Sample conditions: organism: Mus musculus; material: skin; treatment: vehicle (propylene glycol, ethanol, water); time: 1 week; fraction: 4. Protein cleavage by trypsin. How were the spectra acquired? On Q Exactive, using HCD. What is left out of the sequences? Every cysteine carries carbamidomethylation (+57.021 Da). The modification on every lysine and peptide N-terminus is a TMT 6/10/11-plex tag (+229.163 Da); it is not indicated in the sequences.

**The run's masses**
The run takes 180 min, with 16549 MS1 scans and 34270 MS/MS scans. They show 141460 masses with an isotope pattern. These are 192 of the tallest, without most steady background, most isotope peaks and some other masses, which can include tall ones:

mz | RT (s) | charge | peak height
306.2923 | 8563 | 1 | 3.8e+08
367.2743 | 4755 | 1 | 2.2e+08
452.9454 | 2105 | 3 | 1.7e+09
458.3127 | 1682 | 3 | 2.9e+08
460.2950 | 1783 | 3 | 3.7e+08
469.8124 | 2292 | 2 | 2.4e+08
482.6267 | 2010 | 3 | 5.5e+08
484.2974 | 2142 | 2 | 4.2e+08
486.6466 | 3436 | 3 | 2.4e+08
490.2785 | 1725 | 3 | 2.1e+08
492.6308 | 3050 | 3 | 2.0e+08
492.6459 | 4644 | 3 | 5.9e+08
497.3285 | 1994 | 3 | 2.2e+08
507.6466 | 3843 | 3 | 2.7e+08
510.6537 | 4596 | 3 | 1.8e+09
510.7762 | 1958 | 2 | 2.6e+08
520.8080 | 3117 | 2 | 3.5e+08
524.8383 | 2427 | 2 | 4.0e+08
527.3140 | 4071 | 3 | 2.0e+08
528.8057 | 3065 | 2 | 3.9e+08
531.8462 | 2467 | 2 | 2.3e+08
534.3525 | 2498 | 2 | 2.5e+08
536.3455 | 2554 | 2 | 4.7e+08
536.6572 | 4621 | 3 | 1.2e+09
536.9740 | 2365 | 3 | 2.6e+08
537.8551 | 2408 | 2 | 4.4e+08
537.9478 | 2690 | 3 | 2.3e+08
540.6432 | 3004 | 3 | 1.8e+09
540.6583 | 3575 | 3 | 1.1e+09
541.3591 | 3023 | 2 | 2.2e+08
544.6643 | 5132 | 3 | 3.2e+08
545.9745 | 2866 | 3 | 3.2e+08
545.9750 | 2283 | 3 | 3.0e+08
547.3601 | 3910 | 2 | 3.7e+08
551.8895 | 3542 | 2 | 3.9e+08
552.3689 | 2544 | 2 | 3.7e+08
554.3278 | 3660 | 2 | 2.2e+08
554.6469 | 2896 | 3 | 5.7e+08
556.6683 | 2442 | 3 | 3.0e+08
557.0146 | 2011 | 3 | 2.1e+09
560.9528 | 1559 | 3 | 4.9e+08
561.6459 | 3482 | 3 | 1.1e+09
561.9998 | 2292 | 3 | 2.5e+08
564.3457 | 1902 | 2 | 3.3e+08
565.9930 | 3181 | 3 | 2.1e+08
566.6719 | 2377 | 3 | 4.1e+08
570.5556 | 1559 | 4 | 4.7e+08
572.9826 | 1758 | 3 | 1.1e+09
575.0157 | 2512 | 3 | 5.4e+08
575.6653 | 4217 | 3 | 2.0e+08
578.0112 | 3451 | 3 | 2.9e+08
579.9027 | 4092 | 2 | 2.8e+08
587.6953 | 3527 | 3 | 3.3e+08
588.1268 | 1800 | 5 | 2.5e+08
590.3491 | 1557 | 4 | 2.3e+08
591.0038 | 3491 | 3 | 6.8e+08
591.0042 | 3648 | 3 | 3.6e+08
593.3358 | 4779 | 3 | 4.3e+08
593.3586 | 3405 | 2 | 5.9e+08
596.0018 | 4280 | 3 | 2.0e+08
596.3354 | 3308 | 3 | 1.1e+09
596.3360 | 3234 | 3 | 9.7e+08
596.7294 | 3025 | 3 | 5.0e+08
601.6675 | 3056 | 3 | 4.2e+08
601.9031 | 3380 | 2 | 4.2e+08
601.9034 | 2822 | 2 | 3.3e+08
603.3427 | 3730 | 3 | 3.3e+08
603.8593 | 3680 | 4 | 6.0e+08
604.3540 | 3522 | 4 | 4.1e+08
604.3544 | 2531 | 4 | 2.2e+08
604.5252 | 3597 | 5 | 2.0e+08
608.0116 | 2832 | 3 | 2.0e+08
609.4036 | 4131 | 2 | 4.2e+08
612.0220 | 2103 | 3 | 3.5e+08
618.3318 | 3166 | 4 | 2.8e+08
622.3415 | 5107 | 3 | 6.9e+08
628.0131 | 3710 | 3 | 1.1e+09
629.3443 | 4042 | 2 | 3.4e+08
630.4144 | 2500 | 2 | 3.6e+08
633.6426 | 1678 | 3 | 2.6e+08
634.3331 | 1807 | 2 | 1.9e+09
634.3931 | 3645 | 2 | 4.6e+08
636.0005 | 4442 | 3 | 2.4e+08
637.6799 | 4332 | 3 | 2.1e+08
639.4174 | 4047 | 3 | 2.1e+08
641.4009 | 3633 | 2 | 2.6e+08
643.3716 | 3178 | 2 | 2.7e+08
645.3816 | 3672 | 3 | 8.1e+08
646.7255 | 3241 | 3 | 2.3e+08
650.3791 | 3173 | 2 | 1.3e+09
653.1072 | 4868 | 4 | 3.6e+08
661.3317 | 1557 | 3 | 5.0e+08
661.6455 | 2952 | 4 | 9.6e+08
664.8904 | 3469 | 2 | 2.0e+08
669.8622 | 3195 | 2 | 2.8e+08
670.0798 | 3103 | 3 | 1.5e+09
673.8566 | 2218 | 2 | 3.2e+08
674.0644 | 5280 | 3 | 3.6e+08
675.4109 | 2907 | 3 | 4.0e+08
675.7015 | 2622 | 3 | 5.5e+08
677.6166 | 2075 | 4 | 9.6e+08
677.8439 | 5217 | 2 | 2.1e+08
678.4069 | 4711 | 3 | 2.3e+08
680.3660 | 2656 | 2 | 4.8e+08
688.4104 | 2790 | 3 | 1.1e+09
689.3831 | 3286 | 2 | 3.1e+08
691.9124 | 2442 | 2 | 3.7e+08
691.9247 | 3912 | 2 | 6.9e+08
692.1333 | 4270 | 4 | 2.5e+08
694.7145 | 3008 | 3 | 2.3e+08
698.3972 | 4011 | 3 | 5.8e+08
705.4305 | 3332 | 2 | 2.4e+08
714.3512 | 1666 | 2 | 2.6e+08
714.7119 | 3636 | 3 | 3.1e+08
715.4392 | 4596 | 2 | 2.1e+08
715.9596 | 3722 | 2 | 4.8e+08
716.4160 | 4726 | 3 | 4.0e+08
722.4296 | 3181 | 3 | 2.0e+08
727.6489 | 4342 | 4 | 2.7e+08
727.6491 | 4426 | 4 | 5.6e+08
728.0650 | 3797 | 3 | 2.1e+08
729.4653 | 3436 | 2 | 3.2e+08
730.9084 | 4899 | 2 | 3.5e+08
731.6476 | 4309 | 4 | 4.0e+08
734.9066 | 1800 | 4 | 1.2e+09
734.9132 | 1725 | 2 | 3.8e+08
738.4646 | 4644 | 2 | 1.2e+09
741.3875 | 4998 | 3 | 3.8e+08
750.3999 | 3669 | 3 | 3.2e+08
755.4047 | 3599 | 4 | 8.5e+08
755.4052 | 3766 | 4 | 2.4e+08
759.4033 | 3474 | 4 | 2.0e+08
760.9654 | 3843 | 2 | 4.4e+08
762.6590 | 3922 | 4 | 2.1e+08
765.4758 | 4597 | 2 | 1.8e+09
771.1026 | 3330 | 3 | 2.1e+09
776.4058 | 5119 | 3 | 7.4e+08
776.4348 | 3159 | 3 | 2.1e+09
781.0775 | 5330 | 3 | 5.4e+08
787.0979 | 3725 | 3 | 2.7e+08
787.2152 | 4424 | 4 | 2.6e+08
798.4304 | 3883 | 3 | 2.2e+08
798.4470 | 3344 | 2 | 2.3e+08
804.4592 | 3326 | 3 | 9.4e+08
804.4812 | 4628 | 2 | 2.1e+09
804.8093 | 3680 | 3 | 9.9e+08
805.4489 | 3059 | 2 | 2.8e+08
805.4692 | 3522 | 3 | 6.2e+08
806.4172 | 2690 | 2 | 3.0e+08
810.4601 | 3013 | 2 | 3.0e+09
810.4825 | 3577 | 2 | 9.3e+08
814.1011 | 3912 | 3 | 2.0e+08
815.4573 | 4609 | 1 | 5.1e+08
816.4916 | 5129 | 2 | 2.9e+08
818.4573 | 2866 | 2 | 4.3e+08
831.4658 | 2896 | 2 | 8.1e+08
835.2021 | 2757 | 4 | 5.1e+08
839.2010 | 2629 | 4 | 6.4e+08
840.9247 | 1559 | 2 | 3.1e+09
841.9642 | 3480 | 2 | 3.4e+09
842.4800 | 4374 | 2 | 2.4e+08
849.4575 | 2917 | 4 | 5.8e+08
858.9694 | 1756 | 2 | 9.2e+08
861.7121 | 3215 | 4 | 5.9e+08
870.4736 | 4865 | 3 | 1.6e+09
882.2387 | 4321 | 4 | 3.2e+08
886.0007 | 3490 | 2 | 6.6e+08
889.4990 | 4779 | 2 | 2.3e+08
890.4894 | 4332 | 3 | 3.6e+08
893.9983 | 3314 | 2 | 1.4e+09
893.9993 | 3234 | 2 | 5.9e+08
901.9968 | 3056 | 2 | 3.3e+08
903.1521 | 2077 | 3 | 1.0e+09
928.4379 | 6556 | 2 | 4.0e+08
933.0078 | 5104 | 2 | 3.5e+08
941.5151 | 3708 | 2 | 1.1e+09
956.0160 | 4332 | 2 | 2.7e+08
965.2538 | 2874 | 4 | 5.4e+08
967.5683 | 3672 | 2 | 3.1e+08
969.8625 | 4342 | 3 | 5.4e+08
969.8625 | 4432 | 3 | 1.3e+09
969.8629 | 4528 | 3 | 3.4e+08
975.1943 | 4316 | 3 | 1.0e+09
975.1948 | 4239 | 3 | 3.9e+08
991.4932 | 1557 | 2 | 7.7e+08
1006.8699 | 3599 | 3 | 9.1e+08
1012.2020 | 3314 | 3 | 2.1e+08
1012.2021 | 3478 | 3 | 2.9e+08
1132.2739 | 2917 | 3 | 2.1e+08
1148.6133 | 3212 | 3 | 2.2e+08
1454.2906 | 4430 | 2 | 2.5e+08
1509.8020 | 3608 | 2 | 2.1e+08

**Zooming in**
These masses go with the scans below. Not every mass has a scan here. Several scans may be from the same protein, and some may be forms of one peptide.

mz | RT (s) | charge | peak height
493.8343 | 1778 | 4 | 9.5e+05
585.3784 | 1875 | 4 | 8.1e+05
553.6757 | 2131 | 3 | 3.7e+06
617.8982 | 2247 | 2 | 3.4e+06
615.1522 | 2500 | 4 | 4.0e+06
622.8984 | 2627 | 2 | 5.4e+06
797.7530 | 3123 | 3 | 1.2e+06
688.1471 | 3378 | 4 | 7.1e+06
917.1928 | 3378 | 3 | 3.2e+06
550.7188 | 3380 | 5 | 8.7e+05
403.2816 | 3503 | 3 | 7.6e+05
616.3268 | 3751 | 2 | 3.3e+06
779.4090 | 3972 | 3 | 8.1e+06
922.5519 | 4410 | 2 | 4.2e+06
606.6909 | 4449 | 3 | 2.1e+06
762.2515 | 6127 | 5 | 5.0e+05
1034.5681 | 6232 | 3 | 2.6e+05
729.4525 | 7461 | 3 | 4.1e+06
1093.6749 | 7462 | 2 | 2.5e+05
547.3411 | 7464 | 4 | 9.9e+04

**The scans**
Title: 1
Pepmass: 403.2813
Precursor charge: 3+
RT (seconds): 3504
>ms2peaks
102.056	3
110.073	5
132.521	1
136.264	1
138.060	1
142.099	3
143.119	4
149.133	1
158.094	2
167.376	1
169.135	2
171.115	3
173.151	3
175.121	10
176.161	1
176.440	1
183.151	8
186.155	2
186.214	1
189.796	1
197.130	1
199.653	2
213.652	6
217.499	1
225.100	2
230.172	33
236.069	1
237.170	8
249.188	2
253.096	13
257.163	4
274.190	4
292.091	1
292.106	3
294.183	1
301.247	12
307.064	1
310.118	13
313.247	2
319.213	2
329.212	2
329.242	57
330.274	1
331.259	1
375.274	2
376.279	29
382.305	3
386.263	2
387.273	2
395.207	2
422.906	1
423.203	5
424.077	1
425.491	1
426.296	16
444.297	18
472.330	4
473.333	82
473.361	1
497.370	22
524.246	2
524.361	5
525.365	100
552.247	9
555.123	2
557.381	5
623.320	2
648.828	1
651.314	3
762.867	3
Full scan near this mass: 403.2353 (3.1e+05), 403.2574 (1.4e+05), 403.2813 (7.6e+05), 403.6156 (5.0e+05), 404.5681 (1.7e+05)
Best hit: VPVPIPK
Estimated confidence: 85%
Fragment matches:
y(1): 376.279
y(2): 473.333
y(2)^2: 237.170
b(1): 329.242
b(2): 426.296
b(3): 525.365
a(1): 301.247
a(3): 497.370
internal PV-28: 169.135
internal PV: 197.130
internal PVP: 294.183
whole tag: 230.172

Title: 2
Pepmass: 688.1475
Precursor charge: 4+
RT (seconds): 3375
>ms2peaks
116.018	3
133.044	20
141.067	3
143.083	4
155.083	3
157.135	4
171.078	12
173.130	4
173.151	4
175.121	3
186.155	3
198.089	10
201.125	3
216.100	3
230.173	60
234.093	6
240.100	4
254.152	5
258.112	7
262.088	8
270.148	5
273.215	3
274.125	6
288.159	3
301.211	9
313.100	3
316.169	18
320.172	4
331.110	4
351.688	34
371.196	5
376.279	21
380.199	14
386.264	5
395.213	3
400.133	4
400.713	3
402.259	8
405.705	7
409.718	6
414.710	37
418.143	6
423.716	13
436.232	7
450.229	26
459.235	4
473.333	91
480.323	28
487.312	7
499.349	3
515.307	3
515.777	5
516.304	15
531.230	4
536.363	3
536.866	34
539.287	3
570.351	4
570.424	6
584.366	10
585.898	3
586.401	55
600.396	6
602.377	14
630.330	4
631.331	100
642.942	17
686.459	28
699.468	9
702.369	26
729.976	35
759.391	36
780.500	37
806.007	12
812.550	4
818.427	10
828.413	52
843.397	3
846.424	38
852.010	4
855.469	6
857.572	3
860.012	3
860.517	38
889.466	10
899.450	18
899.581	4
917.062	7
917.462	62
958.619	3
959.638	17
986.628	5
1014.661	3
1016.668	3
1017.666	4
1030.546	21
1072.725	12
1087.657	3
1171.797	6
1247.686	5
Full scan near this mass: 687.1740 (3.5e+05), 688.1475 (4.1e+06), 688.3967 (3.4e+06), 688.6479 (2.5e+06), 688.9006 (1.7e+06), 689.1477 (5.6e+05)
Best hit: ATNDAGSALCTSSIVIKEPK
Estimated confidence: 99%
Fragment matches:
y(1): 376.279
y(2): 473.333
y(3): 602.377
y(4): 959.638
y(4)^2: 480.323
y(5): 1072.725
y(5)^2: 536.866
y(6): 1171.797
y(6)^2: 586.401
y(7)^2: 642.942
y(8)^2: 686.459
y(9)^2: 729.976
y(10)^2: 780.500
y(11)^2: 860.517
y(12)^2: 917.062
b(1): 301.211
b(2): 402.259
b(3): 516.304
b(4): 631.331
b(5): 702.369
b(6): 759.391
b(7): 846.424
b(8): 917.462
b(9): 1030.546
y(3)-18: 584.366
y(11)-17^2: 852.010
b(7)-18: 828.413
b(8)-18: 899.450
a(1): 273.215
a(7): 818.427
a(8): 889.466
internal SI-28: 173.130
internal TN-18: 198.089
internal SI: 201.125
internal TN: 216.100
internal CT-28: 234.093
internal CT: 262.088
internal SSI-18: 270.148
internal LC: 274.125
internal SSI: 288.159
internal KE: 487.312
internal VIK: 570.424
internal IKE: 600.396
internal VIKE: 699.468
immonium C(cam): 133.044
whole tag: 230.173

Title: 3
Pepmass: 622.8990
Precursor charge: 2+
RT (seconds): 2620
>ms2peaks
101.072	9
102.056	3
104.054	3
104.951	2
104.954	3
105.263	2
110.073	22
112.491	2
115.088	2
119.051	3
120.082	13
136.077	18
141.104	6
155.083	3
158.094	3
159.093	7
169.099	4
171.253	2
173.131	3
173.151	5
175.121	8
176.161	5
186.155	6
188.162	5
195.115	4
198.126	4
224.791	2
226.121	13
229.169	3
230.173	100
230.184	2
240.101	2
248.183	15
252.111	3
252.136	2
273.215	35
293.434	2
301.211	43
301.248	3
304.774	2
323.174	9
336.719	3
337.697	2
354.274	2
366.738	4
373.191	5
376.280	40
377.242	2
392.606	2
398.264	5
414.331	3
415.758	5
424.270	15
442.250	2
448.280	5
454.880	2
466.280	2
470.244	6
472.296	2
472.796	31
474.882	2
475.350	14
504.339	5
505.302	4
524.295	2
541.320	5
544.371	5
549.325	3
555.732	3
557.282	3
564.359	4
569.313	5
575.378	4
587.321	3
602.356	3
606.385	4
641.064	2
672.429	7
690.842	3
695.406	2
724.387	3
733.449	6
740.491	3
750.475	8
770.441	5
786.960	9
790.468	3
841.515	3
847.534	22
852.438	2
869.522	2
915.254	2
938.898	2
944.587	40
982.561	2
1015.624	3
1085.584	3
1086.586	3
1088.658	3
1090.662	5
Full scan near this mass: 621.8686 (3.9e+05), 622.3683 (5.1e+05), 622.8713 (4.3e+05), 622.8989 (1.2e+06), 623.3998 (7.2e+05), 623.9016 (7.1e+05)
Best hit: APPQFVK
Estimated confidence: 90%
Fragment matches:
y(1): 376.280
y(2): 475.350
y(4): 750.475
y(5): 847.534
y(5)^2: 424.270
y(6): 944.587
y(6)^2: 472.796
b(1): 301.211
b(2): 398.264
b(5): 770.441
b(6): 869.522
y(4)-17: 733.449
y(5)-17^2: 415.758
a(1): 273.215
internal PPQ: 323.174
internal PQF: 373.191
internal PPQF: 470.244
internal PPQFV: 569.313
immonium Q: 101.072
immonium F: 120.082
whole tag: 230.173

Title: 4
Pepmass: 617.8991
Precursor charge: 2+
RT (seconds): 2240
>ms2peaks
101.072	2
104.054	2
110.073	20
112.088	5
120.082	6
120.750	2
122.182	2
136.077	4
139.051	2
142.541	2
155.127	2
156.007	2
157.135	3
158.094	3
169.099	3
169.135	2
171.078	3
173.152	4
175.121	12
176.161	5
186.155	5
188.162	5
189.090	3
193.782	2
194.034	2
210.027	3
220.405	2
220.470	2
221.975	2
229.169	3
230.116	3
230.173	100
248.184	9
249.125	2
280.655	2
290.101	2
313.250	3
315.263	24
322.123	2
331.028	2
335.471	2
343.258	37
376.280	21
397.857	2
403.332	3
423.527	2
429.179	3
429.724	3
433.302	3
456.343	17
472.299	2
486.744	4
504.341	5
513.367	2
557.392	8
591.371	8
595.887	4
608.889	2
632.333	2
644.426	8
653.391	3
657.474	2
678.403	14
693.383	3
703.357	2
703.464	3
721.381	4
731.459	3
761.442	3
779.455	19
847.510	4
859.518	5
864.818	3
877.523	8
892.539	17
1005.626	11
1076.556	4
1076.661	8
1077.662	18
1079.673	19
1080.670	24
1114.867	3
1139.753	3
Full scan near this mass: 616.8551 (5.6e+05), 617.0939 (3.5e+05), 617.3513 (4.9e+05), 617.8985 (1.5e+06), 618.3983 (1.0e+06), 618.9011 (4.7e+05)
Best hit: LLTSSQK
Estimated confidence: 99%
Fragment matches:
y(1): 376.280
y(2): 504.341
y(3): 591.371
y(4): 678.403
y(5): 779.455
y(6): 892.539
b(1): 343.258
b(2): 456.343
b(3): 557.392
b(4): 644.426
b(5): 731.459
b(6): 859.518
y(5)-18: 761.442
a(1): 315.263
a(5): 703.464
precursor-18^2: 608.889
immonium Q: 101.072
whole tag: 230.173

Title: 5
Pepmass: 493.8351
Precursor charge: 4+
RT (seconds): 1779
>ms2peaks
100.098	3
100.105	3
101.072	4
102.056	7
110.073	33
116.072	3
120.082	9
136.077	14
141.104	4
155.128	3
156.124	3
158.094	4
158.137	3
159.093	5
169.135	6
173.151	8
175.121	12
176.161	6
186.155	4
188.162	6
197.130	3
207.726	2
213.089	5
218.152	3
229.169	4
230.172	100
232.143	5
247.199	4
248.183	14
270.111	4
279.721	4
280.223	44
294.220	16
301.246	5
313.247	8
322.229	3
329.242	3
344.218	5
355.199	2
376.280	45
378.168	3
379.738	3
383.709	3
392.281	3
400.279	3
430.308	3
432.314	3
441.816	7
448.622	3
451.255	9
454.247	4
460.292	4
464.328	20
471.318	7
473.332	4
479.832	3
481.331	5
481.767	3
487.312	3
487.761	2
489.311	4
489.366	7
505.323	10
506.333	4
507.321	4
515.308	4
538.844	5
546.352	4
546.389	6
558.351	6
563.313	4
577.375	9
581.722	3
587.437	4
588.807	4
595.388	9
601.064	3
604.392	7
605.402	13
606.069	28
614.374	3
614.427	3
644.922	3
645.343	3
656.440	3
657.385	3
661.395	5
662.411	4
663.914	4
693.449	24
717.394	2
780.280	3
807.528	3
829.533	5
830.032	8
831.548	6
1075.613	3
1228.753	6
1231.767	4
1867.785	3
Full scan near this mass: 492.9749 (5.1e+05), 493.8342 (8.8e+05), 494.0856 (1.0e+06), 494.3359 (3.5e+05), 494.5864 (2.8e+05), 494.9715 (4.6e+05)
Best hit: KPVVEKVEK
Estimated confidence: 99%
Fragment matches:
y(1): 376.280
y(2): 505.323
y(3): 604.392
y(4)^2: 481.331
y(6)^2: 595.388
y(7)^2: 644.922
y(8)^2: 693.449
b(1): 587.437
b(1)^2: 294.220
b(3)^2: 392.281
b(4)^2: 441.816
y(2)-18: 487.312
immonium E: 102.056
whole tag: 230.172

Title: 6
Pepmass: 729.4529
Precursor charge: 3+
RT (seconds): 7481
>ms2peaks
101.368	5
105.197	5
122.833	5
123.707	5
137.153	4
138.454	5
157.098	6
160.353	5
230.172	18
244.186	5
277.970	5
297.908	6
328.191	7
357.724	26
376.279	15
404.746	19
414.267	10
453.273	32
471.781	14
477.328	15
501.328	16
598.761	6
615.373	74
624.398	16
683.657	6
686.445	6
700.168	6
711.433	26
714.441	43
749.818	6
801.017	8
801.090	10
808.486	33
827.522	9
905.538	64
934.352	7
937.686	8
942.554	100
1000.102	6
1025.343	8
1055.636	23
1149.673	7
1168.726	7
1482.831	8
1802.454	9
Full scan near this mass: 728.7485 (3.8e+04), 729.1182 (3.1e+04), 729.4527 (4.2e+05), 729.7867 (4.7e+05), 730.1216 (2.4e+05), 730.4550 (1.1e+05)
Best hit: ASINVLDLIIPPSFTK
Estimated confidence: 99%
Fragment matches:
y(1): 376.279
y(2): 477.328
y(3): 624.398
y(4): 711.433
y(5): 808.486
y(5)^2: 404.746
y(6): 905.538
y(6)^2: 453.273
b(3): 501.328
b(4): 615.373
b(5): 714.441
b(6): 827.522
b(7): 942.554
b(8): 1055.636
b(9): 1168.726
a(5): 686.445
internal VLD: 328.191
whole tag: 230.172

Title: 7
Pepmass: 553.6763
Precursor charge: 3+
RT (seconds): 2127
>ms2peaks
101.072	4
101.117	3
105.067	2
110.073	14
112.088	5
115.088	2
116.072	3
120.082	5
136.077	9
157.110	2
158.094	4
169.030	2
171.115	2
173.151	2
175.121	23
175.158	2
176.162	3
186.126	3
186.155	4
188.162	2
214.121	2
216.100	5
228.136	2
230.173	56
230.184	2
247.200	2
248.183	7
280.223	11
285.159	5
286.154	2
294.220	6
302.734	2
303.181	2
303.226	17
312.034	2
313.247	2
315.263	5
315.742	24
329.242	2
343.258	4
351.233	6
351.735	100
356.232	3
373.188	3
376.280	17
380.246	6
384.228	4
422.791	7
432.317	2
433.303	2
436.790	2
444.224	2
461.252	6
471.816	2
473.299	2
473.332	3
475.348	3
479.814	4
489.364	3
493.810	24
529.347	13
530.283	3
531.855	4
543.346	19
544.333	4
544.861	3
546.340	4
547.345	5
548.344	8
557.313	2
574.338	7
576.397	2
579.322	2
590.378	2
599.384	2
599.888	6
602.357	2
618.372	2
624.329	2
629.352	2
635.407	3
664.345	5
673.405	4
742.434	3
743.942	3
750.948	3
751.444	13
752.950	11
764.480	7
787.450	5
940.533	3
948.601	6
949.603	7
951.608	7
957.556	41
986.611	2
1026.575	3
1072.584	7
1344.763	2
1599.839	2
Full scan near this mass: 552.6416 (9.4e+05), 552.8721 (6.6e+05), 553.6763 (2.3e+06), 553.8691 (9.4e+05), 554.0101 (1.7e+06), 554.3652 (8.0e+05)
Best hit: KN(deam)GINVIASQR
Estimated confidence: 99%
Fragment matches:
y(1): 175.121
y(2): 303.181
y(4): 461.252
y(5): 574.338
y(6): 673.405
y(7): 787.450
y(9): 957.556
y(10): 1072.584
b(1)^2: 294.220
b(2)^2: 351.735
b(3)^2: 380.246
b(4)^2: 436.790
b(5): 986.611
b(5)^2: 493.810
b(6)^2: 543.346
b(7)^2: 599.888
b(8)^2: 635.407
y(1)-18: 157.110
y(1)-17: 158.094
y(2)-17: 286.154
y(3)-17: 373.188
y(4)-17: 444.224
y(5)-17: 557.313
y(9)-17: 940.533
internal GI: 171.115
internal NV-28: 186.126
internal NV: 214.121
internal SQ: 216.100
internal IN: 228.136
internal GIN: 285.159
internal GINV: 384.228
immonium Q: 101.072
immonium R-17: 112.088
whole tag: 230.173

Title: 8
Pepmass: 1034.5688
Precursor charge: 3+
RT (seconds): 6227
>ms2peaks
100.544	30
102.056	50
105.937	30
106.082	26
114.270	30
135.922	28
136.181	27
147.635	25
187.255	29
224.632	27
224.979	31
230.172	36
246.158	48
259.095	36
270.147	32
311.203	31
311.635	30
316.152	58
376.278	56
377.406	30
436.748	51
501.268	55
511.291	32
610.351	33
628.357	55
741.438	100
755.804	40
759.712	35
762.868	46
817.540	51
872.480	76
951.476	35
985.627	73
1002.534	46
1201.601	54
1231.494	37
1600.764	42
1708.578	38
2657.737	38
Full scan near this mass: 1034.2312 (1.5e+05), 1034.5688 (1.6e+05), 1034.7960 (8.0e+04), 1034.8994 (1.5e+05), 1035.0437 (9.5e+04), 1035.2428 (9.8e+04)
Best hit: EPATIMEEAVSIDVTQGDPATLQVK picked at isotope +1
Estimated confidence: 90%
Fragment matches:
y(1): 376.278
y(5): 817.540
y(7): 985.627
b(4): 628.357
b(5): 741.438
b(6): 872.480
b(9): 1201.601
internal PAT: 270.147
internal SID: 316.152
internal PATLQ: 511.291
immonium E: 102.056
whole tag: 230.172

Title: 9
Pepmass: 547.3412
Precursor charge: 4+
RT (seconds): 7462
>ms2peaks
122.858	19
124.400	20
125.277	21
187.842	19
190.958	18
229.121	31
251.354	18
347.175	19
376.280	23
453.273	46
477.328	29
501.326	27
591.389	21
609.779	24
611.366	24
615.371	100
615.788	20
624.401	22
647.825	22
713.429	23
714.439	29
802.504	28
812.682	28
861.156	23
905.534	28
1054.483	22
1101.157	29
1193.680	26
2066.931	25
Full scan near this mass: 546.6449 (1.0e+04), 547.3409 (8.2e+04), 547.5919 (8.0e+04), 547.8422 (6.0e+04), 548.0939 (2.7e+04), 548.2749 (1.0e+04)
The same neutral mass as scan 6, at another charge and at about the same time. Recurring here: that scan's b(3), b(4), b(5), y(1), y(2), y(3), y(6) and y(6)^2.
Best hit: ASINVLDLIIPPSFTK
Estimated confidence: 90%
Fragment matches:
y(1): 376.280
y(2): 477.328
y(3): 624.401
y(6): 905.534
y(6)^2: 453.273
b(3): 501.326
b(4): 615.371
b(5): 714.439

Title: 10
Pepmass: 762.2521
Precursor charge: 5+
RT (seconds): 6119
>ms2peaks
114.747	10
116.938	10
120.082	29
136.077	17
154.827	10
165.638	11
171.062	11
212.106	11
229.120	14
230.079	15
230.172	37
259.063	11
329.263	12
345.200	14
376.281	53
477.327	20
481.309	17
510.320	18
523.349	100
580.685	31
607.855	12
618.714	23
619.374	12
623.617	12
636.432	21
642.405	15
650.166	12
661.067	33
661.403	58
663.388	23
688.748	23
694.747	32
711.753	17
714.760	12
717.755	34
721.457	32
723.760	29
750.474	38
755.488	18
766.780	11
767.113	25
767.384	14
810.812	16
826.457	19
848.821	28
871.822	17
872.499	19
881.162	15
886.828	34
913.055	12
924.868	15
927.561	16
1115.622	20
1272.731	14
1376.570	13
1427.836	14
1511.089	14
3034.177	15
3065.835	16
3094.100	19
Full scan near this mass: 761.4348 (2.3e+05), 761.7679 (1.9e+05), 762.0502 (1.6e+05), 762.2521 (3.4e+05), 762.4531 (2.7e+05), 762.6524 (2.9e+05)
Best hit: DGKPLKDSPNIQTSFLDNIATLNIFK picked at isotope +1
Estimated confidence: 95%
Fragment matches:
y(1): 376.281
y(2): 523.349
y(3): 636.432
y(4): 750.474
b(1): 345.200
b(7)^2: 721.457
b(7)^3: 481.309
b(8)^3: 510.320
b(10)^3: 580.685
b(12)^3: 661.067
b(13)^3: 694.747
b(14)^3: 723.760
b(17)^2: 1272.731
b(17)^3: 848.821
b(18)^3: 886.828
internal PN: 212.106
internal LD: 229.120
internal DN: 230.079
immonium F: 120.082
whole tag: 230.172
b(12)^3 13C: 661.403

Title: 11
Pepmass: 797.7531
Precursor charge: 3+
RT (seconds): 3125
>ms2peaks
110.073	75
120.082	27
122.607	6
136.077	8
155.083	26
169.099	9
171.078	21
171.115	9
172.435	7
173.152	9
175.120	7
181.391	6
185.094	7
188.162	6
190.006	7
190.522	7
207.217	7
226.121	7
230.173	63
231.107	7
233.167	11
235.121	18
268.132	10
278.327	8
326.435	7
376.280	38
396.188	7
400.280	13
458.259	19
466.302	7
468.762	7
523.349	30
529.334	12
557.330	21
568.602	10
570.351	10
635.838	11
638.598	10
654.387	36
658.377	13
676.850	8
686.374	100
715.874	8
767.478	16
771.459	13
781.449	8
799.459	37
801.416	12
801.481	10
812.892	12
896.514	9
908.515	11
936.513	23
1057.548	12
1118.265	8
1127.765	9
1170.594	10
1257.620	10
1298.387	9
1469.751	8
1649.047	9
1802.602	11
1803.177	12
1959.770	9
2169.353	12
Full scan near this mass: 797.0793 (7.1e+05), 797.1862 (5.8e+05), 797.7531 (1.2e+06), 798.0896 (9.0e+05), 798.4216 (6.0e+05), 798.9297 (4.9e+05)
Best hit: NNVEIHPTSNCEIMFK
Estimated confidence: 99%
Fragment matches:
y(1): 376.280
y(2): 523.349
y(3): 654.387
y(4): 767.478
y(5): 896.514
y(7): 1170.594
y(8): 1257.620
b(2): 458.259
b(3): 557.330
b(4): 686.374
b(5): 799.459
b(6): 936.513
b(6)^2: 468.762
b(12)^2: 812.892
b(5)-18: 781.449
a(3): 529.334
a(4): 658.377
a(5): 771.459
internal HP: 235.121
immonium H: 110.073
immonium F: 120.082
whole tag: 230.173

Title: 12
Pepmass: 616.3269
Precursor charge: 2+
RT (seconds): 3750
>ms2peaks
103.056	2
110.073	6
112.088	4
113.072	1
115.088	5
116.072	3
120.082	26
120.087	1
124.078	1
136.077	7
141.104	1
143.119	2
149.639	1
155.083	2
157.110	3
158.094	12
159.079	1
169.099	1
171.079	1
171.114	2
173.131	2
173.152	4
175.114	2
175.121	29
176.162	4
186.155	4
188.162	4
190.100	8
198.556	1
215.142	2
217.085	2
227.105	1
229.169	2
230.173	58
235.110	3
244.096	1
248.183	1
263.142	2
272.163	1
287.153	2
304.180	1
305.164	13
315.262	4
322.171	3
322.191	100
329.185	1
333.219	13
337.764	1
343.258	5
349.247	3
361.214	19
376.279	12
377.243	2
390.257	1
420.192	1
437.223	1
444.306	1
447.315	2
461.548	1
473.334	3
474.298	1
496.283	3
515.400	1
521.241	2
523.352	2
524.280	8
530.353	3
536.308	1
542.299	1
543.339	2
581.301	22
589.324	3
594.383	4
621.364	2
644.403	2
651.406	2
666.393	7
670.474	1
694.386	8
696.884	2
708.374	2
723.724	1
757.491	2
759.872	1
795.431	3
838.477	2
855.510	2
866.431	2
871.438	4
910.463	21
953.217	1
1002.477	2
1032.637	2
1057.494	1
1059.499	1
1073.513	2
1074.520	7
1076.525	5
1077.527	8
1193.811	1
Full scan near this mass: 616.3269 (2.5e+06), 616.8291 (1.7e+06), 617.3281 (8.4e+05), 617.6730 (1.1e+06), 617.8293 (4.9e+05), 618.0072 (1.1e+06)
Best hit: MYGITDFR
Estimated confidence: 99%
Fragment matches:
y(1): 175.121
y(2): 322.191
y(3): 437.223
y(6): 708.374
y(7): 871.438
b(1): 361.214
b(2): 524.280
b(3): 581.301
b(4): 694.386
b(5): 795.431
b(6): 910.463
y(1)-18: 157.110
y(1)-17: 158.094
y(2)-18: 304.180
y(2)-17: 305.164
y(3)-17: 420.192
y(4)-17: 521.241
a(1): 333.219
a(2): 496.283
a(4): 666.393
internal GI-28: 143.119
internal GI: 171.114
internal IT: 215.142
internal TD: 217.085
internal GIT: 272.163
immonium R-17: 112.088
immonium F: 120.082
immonium Y: 136.077
whole tag: 230.173

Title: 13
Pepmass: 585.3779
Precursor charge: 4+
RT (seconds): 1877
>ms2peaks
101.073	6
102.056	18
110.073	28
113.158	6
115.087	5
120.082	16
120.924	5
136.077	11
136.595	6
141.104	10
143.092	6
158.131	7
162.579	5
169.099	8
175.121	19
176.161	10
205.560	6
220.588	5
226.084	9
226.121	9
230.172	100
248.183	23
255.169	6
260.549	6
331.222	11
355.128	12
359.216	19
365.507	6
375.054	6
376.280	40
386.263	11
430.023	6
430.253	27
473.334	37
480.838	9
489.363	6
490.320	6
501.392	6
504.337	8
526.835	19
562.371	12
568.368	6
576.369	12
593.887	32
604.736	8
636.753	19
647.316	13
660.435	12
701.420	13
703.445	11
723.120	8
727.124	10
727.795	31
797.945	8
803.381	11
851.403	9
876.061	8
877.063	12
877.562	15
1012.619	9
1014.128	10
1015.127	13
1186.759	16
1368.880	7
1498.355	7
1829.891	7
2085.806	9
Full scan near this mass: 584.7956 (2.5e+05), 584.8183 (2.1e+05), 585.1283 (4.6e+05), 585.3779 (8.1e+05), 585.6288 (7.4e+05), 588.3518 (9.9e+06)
Best hit: EAPPAKVPEVQKK picked at isotope +1
Estimated confidence: 98%
Fragment matches:
y(1): 376.280
y(4)^2: 480.838
y(6): 1186.759
y(6)^2: 593.887
y(11)^3: 636.753
y(12)^3: 660.435
b(1): 359.216
b(2): 430.253
b(6)^2: 526.835
b(7)^2: 576.369
a(1): 331.222
immonium Q: 101.073
immonium E: 102.056
whole tag: 230.172

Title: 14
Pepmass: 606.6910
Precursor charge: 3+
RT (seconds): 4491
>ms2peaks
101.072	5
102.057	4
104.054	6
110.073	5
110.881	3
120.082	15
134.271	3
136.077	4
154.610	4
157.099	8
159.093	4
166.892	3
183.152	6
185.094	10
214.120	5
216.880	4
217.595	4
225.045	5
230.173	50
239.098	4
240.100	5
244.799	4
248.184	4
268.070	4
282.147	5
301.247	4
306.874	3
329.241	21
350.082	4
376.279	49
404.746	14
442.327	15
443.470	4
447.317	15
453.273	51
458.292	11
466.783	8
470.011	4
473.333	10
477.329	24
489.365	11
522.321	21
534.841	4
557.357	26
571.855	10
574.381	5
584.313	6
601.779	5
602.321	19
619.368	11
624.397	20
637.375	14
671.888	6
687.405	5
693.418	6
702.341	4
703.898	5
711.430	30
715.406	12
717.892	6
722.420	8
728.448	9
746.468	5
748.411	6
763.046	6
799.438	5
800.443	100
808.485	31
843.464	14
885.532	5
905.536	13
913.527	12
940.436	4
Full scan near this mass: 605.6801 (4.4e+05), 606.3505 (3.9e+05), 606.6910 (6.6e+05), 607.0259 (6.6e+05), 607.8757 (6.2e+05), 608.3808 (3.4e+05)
Best hit: VLDQDIPPSFTK
Estimated confidence: 99%
Fragment matches:
y(1): 376.279
y(2): 477.329
y(3): 624.397
y(4): 711.430
y(5): 808.485
y(5)^2: 404.746
y(6): 905.536
y(6)^2: 453.273
b(1): 329.241
b(2): 442.327
b(3): 557.357
b(5): 800.443
b(6): 913.527
y(4)-18: 693.418
a(1): 301.247
a(6): 885.532
internal PS-28: 157.099
internal PS: 185.094
internal PPS: 282.147
immonium Q: 101.072
immonium F: 120.082
whole tag: 230.173

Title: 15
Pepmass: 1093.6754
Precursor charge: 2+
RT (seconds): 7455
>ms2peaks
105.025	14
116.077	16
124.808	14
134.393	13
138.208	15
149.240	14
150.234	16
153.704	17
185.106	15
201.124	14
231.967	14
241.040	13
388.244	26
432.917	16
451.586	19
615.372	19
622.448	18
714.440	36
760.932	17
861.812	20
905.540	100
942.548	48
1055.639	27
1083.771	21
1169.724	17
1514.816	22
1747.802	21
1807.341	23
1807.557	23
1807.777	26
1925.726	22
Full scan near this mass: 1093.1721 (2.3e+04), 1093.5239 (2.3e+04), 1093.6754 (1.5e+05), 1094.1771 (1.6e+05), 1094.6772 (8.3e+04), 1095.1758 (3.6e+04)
The same neutral mass as scan 9, in a different charge state and at about the same time. Shared peaks include scan 9's b(4), b(5) and y(6).
Best hit: ASINVLDLIIPPSFTK
Estimated confidence: 90%
Fragment matches:
y(6): 905.540
b(2): 388.244
b(4): 615.372
b(5): 714.440
b(7): 942.548
b(8): 1055.639

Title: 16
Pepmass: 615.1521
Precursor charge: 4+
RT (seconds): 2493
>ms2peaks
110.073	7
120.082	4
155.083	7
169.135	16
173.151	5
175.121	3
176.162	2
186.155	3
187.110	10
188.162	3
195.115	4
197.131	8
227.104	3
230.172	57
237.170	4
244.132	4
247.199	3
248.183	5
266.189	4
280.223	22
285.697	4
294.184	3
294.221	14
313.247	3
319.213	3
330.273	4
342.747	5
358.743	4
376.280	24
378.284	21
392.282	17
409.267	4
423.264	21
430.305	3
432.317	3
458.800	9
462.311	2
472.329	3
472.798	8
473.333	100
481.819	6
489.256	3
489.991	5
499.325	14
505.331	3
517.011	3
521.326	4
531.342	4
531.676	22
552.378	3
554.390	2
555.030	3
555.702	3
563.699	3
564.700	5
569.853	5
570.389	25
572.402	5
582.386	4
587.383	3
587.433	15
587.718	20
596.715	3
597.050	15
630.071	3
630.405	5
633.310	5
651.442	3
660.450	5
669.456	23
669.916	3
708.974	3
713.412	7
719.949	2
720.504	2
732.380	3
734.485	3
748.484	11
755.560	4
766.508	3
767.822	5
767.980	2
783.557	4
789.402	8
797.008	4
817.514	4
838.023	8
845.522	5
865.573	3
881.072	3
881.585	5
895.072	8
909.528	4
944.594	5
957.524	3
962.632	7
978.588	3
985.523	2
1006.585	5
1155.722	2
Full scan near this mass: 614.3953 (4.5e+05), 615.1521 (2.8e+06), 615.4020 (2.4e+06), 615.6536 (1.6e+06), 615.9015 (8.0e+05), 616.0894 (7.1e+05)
Best hit: KPVPEEKPPVPVPK
Estimated confidence: 85%
Fragment matches:
y(1): 376.280
y(2): 473.333
y(2)^2: 237.170
y(3): 572.402
y(4): 669.456
y(6): 865.573
y(7): 962.632
y(7)^2: 481.819
y(8)^2: 660.450
y(11)^2: 838.023
b(1): 587.433
b(1)^2: 294.221
b(2)^2: 342.747
b(3): 783.557
b(3)^2: 392.282
b(5)^2: 505.331
b(6)^2: 569.853
b(7)^2: 748.484
b(7)^3: 499.325
b(8)^2: 797.008
b(8)^3: 531.676
b(10)^2: 895.072
b(10)^3: 597.050
y(3)-18: 554.390
y(4)-18: 651.442
a(3): 755.560
internal PV-28: 169.135
internal PP: 195.115
internal PV: 197.131
internal PE: 227.104
internal PVP: 294.184
internal KPP: 552.378
internal PEEK: 713.412
internal PVPEEK: 909.528
whole tag: 230.172

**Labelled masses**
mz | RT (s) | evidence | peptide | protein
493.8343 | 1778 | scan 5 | KPVVEKVEK | Ttn
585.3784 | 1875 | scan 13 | EAPPAKVPEVQKK picked at isotope +1 | Ttn
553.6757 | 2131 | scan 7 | KN(deam)GINVIASQR | Ttn
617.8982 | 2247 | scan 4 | LLTSSQK | Ttn
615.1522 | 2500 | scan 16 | KPVPEEKPPVPVPK | -
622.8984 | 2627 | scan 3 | APPQFVK | Ttn
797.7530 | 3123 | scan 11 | NNVEIHPTSNCEIMFK | Ttn
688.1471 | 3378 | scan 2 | ATNDAGSALCTSSIVIKEPK | Ttn
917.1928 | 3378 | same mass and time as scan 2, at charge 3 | ATNDAGSALCTSSIVIKEPK | Ttn
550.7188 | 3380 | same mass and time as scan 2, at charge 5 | ATNDAGSALCTSSIVIKEPK | Ttn
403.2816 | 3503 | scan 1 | VPVPIPK | Ttn
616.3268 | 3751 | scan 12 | MYGITDFR | Ttn
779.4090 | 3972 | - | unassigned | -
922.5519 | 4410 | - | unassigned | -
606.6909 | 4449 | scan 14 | VLDQDIPPSFTK | Ttn
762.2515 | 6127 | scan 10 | DGKPLKDSPNIQTSFLDNIATLNIFK picked at isotope +1 | Ttn
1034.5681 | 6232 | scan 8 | EPATIMEEAVSIDVTQGDPATLQVK picked at isotope +1 | Ttn
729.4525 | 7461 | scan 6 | ASINVLDLIIPPSFTK | Ttn
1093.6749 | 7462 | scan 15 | ASINVLDLIIPPSFTK | Ttn
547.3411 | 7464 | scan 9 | ASINVLDLIIPPSFTK | Ttn

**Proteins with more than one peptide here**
- Scans 1, 2, 3, 4, 5, 6, 7, 8, 9, 10, 11, 12, 13, 14 and 15: 13 peptides of Titin (Ttn, A2ASS6, Mus musculus). These scans cover residues 5465-5489, 5552-5567, 6118-6129, 6631-6637, 8378-8384, 8791-8801, 8981-9006, 9174-9189, 9212-9231, 9485-9492, 10069-10077, 10187-10193 and 10253-10265 of its 35213 residues.